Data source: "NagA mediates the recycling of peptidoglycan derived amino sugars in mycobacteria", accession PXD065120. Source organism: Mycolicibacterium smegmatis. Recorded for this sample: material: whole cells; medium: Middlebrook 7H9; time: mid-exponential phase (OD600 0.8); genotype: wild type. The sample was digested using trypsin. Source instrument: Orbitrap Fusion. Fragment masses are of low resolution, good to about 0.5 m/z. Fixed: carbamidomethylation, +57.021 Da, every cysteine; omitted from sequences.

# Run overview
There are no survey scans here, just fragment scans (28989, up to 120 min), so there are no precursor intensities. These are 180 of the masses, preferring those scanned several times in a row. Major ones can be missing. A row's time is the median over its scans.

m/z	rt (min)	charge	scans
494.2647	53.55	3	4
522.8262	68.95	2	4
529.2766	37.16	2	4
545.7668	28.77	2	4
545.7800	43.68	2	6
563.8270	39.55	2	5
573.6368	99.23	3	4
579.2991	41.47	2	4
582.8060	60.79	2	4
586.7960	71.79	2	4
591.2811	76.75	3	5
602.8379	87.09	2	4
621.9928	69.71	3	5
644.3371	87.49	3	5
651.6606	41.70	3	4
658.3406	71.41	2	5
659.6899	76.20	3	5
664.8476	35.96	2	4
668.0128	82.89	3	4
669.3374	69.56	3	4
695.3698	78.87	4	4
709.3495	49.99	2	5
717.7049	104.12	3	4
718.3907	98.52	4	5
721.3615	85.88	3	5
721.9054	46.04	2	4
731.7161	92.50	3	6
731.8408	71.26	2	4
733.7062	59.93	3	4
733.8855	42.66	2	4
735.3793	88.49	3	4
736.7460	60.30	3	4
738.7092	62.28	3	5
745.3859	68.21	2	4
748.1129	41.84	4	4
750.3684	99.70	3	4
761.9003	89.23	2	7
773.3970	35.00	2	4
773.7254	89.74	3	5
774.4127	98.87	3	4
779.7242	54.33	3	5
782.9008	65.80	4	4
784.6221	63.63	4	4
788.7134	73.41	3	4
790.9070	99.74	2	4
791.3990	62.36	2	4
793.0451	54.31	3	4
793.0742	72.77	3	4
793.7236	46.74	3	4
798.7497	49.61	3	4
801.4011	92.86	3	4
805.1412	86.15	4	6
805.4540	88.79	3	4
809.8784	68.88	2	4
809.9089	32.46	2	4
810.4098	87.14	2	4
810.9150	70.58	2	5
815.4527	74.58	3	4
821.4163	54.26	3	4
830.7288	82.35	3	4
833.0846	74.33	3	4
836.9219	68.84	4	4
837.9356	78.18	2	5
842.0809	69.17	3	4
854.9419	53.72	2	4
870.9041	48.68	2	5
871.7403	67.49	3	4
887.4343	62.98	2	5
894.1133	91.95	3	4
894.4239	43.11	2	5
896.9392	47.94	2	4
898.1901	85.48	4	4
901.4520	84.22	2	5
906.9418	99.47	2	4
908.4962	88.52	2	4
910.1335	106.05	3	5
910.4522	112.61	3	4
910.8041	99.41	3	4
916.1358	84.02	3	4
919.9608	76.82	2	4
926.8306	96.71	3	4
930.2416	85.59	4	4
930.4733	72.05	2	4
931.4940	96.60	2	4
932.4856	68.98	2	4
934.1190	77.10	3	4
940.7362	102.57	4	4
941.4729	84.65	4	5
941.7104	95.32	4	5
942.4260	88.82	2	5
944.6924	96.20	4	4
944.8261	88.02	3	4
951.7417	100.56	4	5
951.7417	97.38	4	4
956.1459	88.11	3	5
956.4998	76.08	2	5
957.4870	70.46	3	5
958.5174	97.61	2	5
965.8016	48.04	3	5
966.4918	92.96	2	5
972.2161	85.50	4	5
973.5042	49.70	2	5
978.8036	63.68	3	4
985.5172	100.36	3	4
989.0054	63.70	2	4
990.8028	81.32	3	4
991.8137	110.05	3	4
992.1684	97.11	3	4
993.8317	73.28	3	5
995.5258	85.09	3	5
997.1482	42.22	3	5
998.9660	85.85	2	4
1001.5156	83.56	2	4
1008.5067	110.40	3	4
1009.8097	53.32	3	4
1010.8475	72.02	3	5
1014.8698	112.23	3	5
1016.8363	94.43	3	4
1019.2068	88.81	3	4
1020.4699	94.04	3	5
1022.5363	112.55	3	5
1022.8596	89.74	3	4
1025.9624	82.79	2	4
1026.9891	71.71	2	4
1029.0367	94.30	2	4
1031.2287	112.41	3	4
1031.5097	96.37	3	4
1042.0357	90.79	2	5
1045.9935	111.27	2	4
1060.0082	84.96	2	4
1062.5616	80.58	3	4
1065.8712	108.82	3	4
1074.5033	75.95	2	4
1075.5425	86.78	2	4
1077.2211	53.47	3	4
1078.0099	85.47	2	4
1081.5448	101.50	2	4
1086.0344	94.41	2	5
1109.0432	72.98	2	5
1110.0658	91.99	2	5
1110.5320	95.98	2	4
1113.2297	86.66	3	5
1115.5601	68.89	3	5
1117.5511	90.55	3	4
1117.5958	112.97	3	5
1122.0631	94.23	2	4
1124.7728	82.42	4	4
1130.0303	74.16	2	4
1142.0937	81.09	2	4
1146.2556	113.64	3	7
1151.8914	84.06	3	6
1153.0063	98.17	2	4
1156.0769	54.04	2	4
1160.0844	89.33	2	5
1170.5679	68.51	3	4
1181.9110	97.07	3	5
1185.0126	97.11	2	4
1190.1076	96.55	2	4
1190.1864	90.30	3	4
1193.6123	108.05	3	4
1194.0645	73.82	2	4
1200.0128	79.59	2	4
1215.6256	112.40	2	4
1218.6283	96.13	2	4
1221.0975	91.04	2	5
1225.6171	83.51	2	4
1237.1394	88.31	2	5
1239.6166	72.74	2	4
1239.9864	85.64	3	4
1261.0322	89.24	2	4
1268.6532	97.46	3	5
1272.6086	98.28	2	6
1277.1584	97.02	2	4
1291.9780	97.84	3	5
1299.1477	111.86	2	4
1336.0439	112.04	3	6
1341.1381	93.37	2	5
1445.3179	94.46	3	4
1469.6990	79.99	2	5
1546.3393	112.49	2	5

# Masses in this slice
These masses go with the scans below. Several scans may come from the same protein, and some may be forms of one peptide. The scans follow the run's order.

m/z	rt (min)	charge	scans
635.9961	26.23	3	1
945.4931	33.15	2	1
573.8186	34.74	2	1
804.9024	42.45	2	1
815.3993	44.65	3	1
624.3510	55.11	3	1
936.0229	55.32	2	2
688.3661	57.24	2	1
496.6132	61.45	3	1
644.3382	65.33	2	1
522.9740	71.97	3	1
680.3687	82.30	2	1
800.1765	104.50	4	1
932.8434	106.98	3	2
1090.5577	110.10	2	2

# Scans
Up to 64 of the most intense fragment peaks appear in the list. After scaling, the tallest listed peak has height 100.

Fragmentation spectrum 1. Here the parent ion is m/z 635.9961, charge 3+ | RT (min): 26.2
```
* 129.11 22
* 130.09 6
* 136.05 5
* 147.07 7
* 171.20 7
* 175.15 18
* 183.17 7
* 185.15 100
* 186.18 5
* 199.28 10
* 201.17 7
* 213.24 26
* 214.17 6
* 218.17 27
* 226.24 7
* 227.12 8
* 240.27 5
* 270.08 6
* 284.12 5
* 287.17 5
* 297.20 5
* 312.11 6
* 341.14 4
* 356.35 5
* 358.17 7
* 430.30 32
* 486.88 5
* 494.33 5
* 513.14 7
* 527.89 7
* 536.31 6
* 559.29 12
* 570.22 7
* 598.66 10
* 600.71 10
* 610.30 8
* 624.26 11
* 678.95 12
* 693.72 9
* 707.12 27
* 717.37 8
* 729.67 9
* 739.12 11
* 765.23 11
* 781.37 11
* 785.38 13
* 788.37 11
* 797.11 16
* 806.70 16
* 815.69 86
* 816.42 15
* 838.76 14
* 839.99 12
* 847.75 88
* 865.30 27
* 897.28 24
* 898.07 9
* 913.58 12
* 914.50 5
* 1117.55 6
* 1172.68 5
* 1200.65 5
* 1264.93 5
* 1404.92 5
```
Proposed peptide: IVTATREPEKFGM(+15.99)PDAK (0.99)
From: AAA_3 ATPase associated with various cellular activities (MSMEI_3066, I7FDE1)
Marked peaks: 185.15 = a2, 847.75 = y15++, 430.30 = y4, 218.17 = y2, 213.24 = b2, 897.28 = y16++, 129.11 = y1-H2O, 797.11 = y14++, 559.29 = y5-H2O or y10-H2O++, 788.37 = y14-NH3++ or y14-H2O++, 739.12 = b13++, 781.37 = y7, 598.66 = y16+++, 147.07 = y1, 201.17 = y2-NH3, 1117.55 = y10-H2O

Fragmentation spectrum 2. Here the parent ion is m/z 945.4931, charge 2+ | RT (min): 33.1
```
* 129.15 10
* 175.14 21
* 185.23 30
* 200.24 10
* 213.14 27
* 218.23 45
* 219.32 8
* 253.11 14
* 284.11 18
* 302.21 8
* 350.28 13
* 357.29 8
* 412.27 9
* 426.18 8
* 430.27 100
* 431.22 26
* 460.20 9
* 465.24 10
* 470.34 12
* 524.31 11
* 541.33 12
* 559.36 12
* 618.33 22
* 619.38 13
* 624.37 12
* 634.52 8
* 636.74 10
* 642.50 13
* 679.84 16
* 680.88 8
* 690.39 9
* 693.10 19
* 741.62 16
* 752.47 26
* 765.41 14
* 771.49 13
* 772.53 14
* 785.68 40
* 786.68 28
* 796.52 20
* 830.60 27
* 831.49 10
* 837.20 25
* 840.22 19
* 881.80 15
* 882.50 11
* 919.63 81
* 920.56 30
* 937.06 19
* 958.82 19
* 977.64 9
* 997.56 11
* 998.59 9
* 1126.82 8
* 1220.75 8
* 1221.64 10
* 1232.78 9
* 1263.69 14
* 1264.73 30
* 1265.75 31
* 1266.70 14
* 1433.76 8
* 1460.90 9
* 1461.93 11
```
Compared with scan 1, this peptide measures about 15.99 Da lighter. The peaks in common include that scan's b2, y2 and y4. Moved by the same mass: that scan's y7 to 765.41.
Proposed peptide: IVTATREPEKFGMPDAK (0.98)
From: AAA_3 ATPase associated with various cellular activities (MSMEI_3066, I7FDE1)
Marked peaks: 430.27 = y4, 218.23 = y2, 185.23 = a2, 213.14 = b2, 431.22 = y4 M+1, 837.20 = b15++, 618.33 = y6, 765.41 = y7, 771.49 = b7, 642.50 = b6, 624.37 = b6-H2O, 997.56 = b9, 200.24 = y2-H2O, 129.15 = y1-H2O, 412.27 = y4-H2O, 1460.90 = b13, 998.59 = b9 M+1, 357.29 = a4

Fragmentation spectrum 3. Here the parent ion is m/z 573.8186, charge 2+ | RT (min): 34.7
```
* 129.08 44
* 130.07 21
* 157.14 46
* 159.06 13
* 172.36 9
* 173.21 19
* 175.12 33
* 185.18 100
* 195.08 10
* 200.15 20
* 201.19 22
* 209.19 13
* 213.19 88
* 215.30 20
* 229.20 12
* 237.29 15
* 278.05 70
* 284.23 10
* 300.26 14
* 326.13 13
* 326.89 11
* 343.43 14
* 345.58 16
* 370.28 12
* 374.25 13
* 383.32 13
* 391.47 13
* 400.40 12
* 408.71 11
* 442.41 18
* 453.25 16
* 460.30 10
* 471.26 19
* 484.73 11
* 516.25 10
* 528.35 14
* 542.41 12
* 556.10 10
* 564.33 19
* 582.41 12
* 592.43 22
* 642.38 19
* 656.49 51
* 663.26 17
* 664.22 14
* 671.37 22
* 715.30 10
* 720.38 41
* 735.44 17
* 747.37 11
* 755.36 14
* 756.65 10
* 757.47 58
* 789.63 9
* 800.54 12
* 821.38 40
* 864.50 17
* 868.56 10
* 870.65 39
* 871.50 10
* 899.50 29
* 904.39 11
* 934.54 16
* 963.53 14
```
Proposed peptide: IVITGAGGM(+15.99)VGR (0.99)
From: dTDP-4-dehydrorhamnose reductase (rmlD, A0QTF8)
Marked peaks: 185.18 = a2, 213.19 = b2, 157.14 = y1-H2O, 720.38 = y8, 821.38 = y9, 175.12 = y1, 592.43 = y6, 663.26 = y7, 934.54 = y10, 326.13 = b3, 195.08 = b2-H2O

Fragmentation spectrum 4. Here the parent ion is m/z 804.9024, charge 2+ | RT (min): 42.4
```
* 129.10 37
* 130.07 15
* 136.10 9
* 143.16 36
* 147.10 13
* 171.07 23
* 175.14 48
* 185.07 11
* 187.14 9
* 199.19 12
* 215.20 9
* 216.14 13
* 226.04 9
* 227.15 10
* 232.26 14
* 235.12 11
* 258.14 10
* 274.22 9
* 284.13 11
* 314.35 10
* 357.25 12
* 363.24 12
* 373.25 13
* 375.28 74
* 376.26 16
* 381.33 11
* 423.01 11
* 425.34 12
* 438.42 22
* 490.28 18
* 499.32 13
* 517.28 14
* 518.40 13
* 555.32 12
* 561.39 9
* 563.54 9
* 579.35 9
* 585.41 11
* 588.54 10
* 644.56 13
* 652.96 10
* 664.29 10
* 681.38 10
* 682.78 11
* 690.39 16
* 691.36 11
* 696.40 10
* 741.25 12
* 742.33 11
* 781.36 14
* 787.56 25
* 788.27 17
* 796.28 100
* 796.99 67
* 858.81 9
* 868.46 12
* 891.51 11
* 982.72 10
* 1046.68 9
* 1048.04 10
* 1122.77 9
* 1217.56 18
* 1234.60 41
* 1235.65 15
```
Proposed peptide: QSFATIRDEADLSR (0.99)
From: Precorrin-8X methylmutase (MSMEG_3872, A0QZ25)
Marked peaks: 796.28 = prec-H2O++, 375.28 = y3, 175.14 = y1, 1234.60 = b11, 1217.56 = b11-NH3, 490.28 = y4, 690.39 = y6, 376.26 = y3 M+1, 1235.65 = b11 M+1, 517.28 = b5-H2O, 216.14 = b2, 199.19 = b2-NH3, 363.24 = b3, 357.25 = y3-H2O, 891.51 = a8, 588.54 = y10++, 561.39 = y5

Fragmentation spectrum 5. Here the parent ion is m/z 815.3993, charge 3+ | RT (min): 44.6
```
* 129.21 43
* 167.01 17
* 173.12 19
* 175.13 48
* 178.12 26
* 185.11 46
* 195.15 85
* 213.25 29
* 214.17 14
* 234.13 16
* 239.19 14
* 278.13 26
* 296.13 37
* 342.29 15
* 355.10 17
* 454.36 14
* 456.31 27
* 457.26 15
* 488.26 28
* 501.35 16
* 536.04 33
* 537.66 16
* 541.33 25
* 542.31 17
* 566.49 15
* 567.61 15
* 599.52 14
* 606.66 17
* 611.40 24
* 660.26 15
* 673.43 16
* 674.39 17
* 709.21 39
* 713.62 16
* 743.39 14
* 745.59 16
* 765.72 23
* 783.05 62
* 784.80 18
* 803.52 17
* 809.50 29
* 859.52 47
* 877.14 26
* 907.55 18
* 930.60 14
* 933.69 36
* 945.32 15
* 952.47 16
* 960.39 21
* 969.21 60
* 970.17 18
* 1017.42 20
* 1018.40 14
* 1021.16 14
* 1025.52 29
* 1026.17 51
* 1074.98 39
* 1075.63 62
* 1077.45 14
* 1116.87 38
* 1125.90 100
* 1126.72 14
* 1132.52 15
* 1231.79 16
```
Proposed peptide: GHTVLALTSSQCDITDEDAVRR (0.99)
From: dTDP-4-dehydrorhamnose reductase (rmlD, A0QTF8)
Marked peaks: 1125.90 = y20++, 195.15 = b2, 783.05 = y13++, 969.21 = y17++, 175.13 = y1, 1074.98 = y19++, 296.13 = b3, 933.69 = y16++, 809.50 = prec-H2O+++, 1025.52 = y18++, 877.14 = y15++, 278.13 = b3-H2O, 674.39 = b7-H2O, 167.01 = a2, 501.35 = y4, 745.59 = y6

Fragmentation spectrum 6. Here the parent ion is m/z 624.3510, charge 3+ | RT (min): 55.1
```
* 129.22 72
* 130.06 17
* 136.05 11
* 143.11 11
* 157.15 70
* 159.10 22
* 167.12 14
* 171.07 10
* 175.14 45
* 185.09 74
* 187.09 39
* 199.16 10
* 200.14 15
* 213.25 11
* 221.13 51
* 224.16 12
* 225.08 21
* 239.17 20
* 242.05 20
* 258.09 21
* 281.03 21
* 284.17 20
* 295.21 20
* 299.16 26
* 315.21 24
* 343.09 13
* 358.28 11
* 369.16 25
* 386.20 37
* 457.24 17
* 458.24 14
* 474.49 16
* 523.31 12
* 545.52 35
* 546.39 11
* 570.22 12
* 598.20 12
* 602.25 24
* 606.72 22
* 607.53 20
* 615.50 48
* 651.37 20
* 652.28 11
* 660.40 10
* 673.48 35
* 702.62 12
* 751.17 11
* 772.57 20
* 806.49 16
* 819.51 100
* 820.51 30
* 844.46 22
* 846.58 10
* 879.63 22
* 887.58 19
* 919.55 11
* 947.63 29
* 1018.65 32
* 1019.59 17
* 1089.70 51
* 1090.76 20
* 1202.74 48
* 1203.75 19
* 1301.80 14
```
Proposed peptide: LAGEQAVLAAKPDAYVVR (0.99)
From: dTDP-4-dehydrorhamnose reductase (rmlD, A0QTF8)
Marked peaks: 819.51 = y7, 185.09 = b2, 157.15 = a2 or y1-H2O, 1089.70 = y10, 1202.74 = y11, 175.14 = y1, 545.52 = y10++, 1018.65 = y9, 820.51 = y7 M+1, 947.63 = y8, 602.25 = y11++, 879.63 = y17++, 1090.76 = y10 M+1, 651.37 = b7-H2O or y12++, 1203.75 = y11 M+1, 1019.59 = y9 M+1, 806.49 = y15-H2O++, 474.49 = y8++, 167.12 = b2-H2O, 1301.80 = y12, 570.22 = b6, 224.16 = b3-H2O, 751.17 = y14++, 136.05 = imm(Y)

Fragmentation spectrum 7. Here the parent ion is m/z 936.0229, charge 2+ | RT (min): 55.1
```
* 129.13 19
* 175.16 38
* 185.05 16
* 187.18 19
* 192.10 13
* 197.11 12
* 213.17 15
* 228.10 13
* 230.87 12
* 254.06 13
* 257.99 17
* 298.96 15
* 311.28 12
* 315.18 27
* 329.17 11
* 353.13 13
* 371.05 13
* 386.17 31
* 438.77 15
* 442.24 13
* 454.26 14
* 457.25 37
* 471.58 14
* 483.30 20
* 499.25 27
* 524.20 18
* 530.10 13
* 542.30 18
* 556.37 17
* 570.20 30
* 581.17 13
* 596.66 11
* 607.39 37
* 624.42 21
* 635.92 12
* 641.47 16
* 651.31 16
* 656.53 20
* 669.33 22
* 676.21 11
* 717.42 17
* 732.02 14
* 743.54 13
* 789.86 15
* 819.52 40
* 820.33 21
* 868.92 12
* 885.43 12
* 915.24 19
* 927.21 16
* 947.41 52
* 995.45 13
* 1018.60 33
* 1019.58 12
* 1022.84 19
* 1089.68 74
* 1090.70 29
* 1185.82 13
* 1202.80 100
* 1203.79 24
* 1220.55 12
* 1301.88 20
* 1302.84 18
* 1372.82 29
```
The same neutral mass as scan 6, in a different charge state and at about the same time. Shared peaks include scan 6's b6, y1, y7, y8, y9, y10, y11 and y12.
Proposed peptide: LAGEQAVLAAKPDAYVVR (0.99)
From: dTDP-4-dehydrorhamnose reductase (rmlD, A0QTF8)
Marked peaks: 1202.80 = y11, 1089.68 = y10, 947.41 = y8, 819.52 = y7, 175.16 = y1, 607.39 = y5, 1018.60 = y9, 570.20 = b6, 1090.70 = y10 M+1, 1372.82 = y13, 499.25 = b5, 1203.79 = y11 M+1, 669.33 = b7, 820.33 = y7 M+1, 1301.88 = y12, 542.30 = a6, 1302.84 = y12 M+1, 185.05 = b2, 641.47 = a7, 651.31 = b7-H2O, 927.21 = prec-H2O++, 371.05 = b4, 353.13 = b4-H2O, 1019.58 = y9 M+1

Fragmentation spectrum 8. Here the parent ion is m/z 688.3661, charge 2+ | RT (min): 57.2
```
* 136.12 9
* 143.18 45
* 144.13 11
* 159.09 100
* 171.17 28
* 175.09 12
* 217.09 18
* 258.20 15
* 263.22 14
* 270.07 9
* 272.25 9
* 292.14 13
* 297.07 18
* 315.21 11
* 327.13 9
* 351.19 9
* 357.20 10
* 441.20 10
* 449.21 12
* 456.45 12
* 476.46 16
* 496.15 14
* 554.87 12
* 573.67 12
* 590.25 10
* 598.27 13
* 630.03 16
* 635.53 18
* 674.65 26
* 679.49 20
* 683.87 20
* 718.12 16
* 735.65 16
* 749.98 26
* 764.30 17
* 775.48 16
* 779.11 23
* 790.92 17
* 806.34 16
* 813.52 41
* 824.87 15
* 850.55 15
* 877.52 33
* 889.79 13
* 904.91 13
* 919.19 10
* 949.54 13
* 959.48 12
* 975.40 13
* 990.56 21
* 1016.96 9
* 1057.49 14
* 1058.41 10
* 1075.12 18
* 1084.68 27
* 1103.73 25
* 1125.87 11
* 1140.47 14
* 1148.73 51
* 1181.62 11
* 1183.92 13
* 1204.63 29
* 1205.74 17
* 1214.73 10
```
Proposed peptide: VQSALLEIM(+15.99)AER (0.99)
From: AAA_3 ATPase associated with various cellular activities (MSMEI_3066, I7FDE1)
Marked peaks: 1148.73 = y10, 877.52 = y7, 990.56 = y8, 679.49 = prec-H2O++, 635.53 = y5, 764.30 = y6, 175.09 = y1, 315.21 = b3, 357.20 = y3-H2O

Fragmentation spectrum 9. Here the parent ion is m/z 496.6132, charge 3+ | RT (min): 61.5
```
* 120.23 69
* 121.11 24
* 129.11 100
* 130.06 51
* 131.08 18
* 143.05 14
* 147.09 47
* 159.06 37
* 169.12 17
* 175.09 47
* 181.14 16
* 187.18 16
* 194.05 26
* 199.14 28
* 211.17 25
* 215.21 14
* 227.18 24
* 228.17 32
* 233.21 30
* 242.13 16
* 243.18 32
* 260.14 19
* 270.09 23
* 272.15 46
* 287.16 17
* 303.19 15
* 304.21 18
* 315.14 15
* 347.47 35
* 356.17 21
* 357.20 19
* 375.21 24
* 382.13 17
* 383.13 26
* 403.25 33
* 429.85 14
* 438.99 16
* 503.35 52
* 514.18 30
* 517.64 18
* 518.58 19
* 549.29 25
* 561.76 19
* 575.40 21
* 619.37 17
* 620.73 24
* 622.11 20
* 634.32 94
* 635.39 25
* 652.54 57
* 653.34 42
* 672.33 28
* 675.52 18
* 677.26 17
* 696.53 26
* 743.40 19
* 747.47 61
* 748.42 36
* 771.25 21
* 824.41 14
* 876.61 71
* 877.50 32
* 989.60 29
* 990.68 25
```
Against scan 8, the neutral mass is about 112.10 Da heavier. The peaks in common include that scan's b3. Moved by the same mass: that scan's y5 to 747.47 (y6 here), y6 to 876.61 (y7 here), y7 to 989.60 (y8 here).
Proposed peptide: VQSALLEIMAERK (0.99)
From: AAA_3 ATPase associated with various cellular activities (MSMEI_3066, I7FDE1)
Marked peaks: 129.11 = y1-H2O, 634.32 = y5, 876.61 = y7, 747.47 = y6, 503.35 = y4, 147.09 = y1, 748.42 = y6 M+1, 877.50 = y7 M+1, 228.17 = b2, 989.60 = y8, 211.17 = b2-NH3, 635.39 = y5 M+1, 438.99 = y7++, 315.14 = b3, 303.19 = y2

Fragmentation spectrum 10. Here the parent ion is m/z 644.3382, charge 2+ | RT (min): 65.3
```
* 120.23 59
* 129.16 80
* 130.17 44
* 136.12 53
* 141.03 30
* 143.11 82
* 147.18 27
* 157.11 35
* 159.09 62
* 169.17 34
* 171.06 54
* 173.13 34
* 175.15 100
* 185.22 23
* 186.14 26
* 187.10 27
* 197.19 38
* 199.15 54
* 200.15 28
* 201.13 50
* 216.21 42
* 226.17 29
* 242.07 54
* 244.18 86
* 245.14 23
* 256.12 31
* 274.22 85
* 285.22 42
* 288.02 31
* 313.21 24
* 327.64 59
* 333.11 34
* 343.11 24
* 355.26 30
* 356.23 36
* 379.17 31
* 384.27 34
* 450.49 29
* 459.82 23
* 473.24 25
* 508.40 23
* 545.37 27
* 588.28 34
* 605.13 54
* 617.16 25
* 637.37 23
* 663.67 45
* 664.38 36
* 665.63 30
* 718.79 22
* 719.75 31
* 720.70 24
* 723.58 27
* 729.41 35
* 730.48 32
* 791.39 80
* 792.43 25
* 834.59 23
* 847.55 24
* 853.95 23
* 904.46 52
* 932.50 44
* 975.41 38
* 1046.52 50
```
Proposed peptide: AAVAALWSEDVR (0.99)
From: SnoaL-like domain-containing protein (MSMEI_2021, I7FZB7)
Marked peaks: 175.15 = y1, 274.22 = y2, 143.11 = b2, 791.39 = y6, 159.09 = imm(W), 242.07 = b3, 904.46 = y7, 1046.52 = y9, 285.22 = a4, 975.41 = y8, 157.11 = y1-H2O, 384.27 = b5, 792.43 = y6 M+1, 313.21 = b4

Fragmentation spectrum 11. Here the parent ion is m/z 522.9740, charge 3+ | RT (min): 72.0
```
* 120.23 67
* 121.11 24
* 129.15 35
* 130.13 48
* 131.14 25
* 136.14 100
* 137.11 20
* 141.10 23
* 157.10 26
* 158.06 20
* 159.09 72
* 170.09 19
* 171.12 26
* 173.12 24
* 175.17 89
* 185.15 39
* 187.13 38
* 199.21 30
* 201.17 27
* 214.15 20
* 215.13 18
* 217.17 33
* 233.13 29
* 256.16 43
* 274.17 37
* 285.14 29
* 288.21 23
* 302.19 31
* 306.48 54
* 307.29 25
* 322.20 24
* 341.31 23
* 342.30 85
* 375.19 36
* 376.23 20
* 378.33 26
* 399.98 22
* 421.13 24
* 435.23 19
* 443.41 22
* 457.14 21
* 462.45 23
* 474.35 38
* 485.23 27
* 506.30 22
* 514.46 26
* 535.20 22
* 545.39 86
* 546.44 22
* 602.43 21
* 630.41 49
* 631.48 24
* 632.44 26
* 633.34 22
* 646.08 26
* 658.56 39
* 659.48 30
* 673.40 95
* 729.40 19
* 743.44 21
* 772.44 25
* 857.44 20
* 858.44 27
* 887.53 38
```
Proposed peptide: SAAPLAAVVLAGGASRR (0.50)
From: Probable molybdenum cofactor guanylyltransferase (mobA, I7FHY0), if the peptide is right
Marked peaks: 175.17 = y1, 159.09 = b2, 302.19 = y6++, 157.10 = y1-H2O, 341.31 = b8++, 141.10 = b2-H2O

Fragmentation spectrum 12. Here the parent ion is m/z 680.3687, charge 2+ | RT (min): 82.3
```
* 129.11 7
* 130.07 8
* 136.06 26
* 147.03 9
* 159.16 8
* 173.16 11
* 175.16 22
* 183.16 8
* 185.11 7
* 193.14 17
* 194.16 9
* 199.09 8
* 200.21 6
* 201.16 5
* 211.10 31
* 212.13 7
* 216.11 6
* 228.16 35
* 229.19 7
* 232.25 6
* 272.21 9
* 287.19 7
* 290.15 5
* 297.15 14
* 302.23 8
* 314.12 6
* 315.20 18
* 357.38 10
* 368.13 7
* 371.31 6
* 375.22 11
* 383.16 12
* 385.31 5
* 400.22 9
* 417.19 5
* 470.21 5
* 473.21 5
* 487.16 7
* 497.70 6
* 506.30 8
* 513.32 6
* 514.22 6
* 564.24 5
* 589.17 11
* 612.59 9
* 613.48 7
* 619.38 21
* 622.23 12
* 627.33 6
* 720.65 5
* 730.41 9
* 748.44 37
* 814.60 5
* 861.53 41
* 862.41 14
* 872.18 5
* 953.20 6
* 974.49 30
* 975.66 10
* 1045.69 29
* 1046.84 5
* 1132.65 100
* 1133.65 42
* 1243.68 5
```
Against scan 8, the neutral mass is about 15.99 Da lighter. Shared peaks include scan 8's b3 and y1. Shifted by that mass: that scan's y5 to 619.38, y6 to 748.44, y7 to 861.53, y8 to 974.49, y10 to 1132.65.
Proposed peptide: VQSALLEIMAER (0.99)
From: AAA_3 ATPase associated with various cellular activities (MSMEI_3066, I7FDE1)
Marked peaks: 1132.65 = y10, 1133.65 = y10 M+1, 861.53 = y7, 748.44 = y6, 228.16 = b2, 211.10 = b2-NH3, 974.49 = y8, 1045.69 = y9, 175.16 = y1, 619.38 = y5, 315.20 = b3, 297.15 = b3-H2O, 862.41 = y7 M+1, 375.22 = y3, 975.66 = y8 M+1, 730.41 = y6-H2O, 506.30 = y4, 368.13 = b4-H2O, 1046.84 = y9 M+1, 1243.68 = y11-NH3

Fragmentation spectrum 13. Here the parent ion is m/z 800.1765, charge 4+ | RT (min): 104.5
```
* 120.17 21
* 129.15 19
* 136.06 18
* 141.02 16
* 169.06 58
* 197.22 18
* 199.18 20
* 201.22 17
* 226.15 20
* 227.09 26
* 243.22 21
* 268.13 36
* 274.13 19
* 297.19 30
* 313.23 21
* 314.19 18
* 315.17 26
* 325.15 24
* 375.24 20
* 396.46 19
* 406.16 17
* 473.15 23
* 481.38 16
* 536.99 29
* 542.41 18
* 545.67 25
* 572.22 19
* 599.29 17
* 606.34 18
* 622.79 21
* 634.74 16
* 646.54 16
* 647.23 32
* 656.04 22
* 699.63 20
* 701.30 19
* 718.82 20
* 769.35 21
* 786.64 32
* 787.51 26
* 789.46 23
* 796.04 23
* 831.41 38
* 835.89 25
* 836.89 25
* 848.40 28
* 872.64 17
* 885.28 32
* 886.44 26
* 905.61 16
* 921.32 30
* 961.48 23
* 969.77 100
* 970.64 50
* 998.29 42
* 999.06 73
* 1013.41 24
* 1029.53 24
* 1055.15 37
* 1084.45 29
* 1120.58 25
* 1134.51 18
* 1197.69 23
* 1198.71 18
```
Proposed peptide: QGKEEFEIELGPAVVNFLLADEINRAPAK (0.99)
From: AAA_3 ATPase associated with various cellular activities (MSMEI_3066, I7FDE1)
Marked peaks: 969.77 = y18++, 169.06 = b2-NH3, 998.29 = y19++, 831.41 = b7-NH3, 786.64 = y14++, 885.28 = y16++, 921.32 = y17++, 297.19 = y3-H2O or b3-NH3, 1084.45 = y10, 848.40 = b7, 315.17 = y3, 835.89 = y15++, 545.67 = b9++, 1013.41 = y9, 1197.69 = y11, 796.04 = prec-H2O++++, 961.48 = b8, 120.17 = imm(F), 769.35 = y7, 572.22 = b5, 701.30 = b6-H2O, 129.15 = y1-H2O, 542.41 = y5, 1198.71 = y11 M+1, 599.29 = y11++, 481.38 = b8++

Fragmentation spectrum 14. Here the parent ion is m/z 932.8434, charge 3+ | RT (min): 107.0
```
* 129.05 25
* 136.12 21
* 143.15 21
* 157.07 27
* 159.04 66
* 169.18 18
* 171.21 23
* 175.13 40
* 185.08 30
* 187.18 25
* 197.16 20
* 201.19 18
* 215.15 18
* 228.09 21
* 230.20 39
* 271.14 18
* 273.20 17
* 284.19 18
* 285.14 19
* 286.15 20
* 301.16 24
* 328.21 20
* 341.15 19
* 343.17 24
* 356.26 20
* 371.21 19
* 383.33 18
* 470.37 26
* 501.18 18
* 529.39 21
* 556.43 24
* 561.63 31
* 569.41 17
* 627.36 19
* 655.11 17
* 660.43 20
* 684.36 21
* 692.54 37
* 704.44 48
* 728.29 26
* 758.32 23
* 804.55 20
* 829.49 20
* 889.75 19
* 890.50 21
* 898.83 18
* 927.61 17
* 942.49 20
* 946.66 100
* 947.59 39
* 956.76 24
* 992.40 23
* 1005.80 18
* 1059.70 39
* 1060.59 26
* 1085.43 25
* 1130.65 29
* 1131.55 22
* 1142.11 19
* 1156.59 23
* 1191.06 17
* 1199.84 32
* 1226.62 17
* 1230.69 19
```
Proposed peptide: SAAAVDLWADRLGGAVLAIGNAPTALFR (0.99)
From: Precorrin-8X methylmutase (MSMEG_3872, A0QZ25)
Marked peaks: 946.66 = y9, 704.44 = y6, 175.13 = y1, 230.20 = b3, 1059.70 = y10, 947.59 = y9 M+1, 692.54 = b14++, 1130.65 = y11, 1060.59 = y10 M+1, 1085.43 = y21++, 301.16 = b4, 956.76 = y19++, 1156.59 = b11, 992.40 = y20++, 1131.55 = y11 M+1, 1142.11 = y22++, 273.20 = a4

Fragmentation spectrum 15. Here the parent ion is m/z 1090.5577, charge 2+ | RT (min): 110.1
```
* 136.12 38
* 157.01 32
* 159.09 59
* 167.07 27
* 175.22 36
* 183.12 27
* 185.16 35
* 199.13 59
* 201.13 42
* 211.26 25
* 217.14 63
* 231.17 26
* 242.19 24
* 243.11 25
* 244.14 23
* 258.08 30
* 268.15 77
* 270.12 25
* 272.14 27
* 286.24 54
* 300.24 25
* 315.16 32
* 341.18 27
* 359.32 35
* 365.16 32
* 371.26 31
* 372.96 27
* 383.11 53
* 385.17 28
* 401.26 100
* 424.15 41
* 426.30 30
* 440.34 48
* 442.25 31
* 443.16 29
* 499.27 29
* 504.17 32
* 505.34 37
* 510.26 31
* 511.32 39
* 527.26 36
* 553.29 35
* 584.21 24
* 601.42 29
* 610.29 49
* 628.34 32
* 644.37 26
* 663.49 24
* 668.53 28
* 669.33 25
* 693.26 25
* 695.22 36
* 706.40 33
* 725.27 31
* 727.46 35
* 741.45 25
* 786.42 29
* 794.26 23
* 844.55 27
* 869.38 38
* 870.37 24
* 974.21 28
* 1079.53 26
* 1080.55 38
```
Proposed peptide: EALQDAVAAVVGATTDGPLPSTP (0.90)
From: dTDP-4-dehydrorhamnose reductase (rmlD, A0QTF8)
Marked peaks: 401.26 = y4, 217.14 = y2, 286.24 = a3, 610.29 = b6-H2O, 201.13 = b2, 869.38 = b9, 727.46 = b7, 628.34 = b6, 442.25 = b4, 668.53 = y7, 183.12 = b2-H2O, 870.37 = b9 M+1

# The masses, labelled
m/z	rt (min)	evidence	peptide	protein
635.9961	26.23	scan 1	IVTATREPEKFGM(+15.99)PDAK	AAA_3 ATPase associated with various cellular activities (I7FDE1)
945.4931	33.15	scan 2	IVTATREPEKFGMPDAK	AAA_3 ATPase associated with various cellular activities (I7FDE1)
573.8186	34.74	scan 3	IVITGAGGM(+15.99)VGR	rmlD
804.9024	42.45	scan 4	QSFATIRDEADLSR	Precorrin-8X methylmutase (A0QZ25)
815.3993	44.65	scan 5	GHTVLALTSSQCDITDEDAVRR	rmlD
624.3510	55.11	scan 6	LAGEQAVLAAKPDAYVVR	rmlD
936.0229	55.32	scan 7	LAGEQAVLAAKPDAYVVR	rmlD
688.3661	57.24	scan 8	VQSALLEIM(+15.99)AER	AAA_3 ATPase associated with various cellular activities (I7FDE1)
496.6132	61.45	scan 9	VQSALLEIMAERK	AAA_3 ATPase associated with various cellular activities (I7FDE1)
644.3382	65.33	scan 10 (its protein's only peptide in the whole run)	AAVAALWSEDVR	SnoaL-like domain-containing protein (I7FZB7) (rests on one peptide)
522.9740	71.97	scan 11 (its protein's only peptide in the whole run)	SAAPLAAVVLAGGASRR (uncertain)	mobA, if the peptide is right (rests on one peptide)
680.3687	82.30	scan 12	VQSALLEIMAER	AAA_3 ATPase associated with various cellular activities (I7FDE1)
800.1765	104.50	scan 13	QGKEEFEIELGPAVVNFLLADEINRAPAK	AAA_3 ATPase associated with various cellular activities (I7FDE1)
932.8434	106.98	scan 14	SAAAVDLWADRLGGAVLAIGNAPTALFR	Precorrin-8X methylmutase (A0QZ25)
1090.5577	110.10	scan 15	EALQDAVAAVVGATTDGPLPSTP	rmlD

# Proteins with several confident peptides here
- Scans 1, 2, 8, 9, 12 and 13: 4 peptides of AAA_3 ATPase associated with various cellular activities (MSMEI_3066, I7FDE1). These scans cover residues 130-171 and 270-286 of its 387 residues.
- Scans 3, 5, 6, 7 and 15: 4 peptides of dTDP-4-dehydrorhamnose reductase (rmlD, A0QTF8). These scans cover residues 36-47, 57-78, 162-179 and 305-327 of its 327 residues.
- Scans 4 and 14: 2 peptides of Precorrin-8X methylmutase (MSMEG_3872, A0QZ25). These scans cover residues 14-27 and 115-142 of its 208 residues.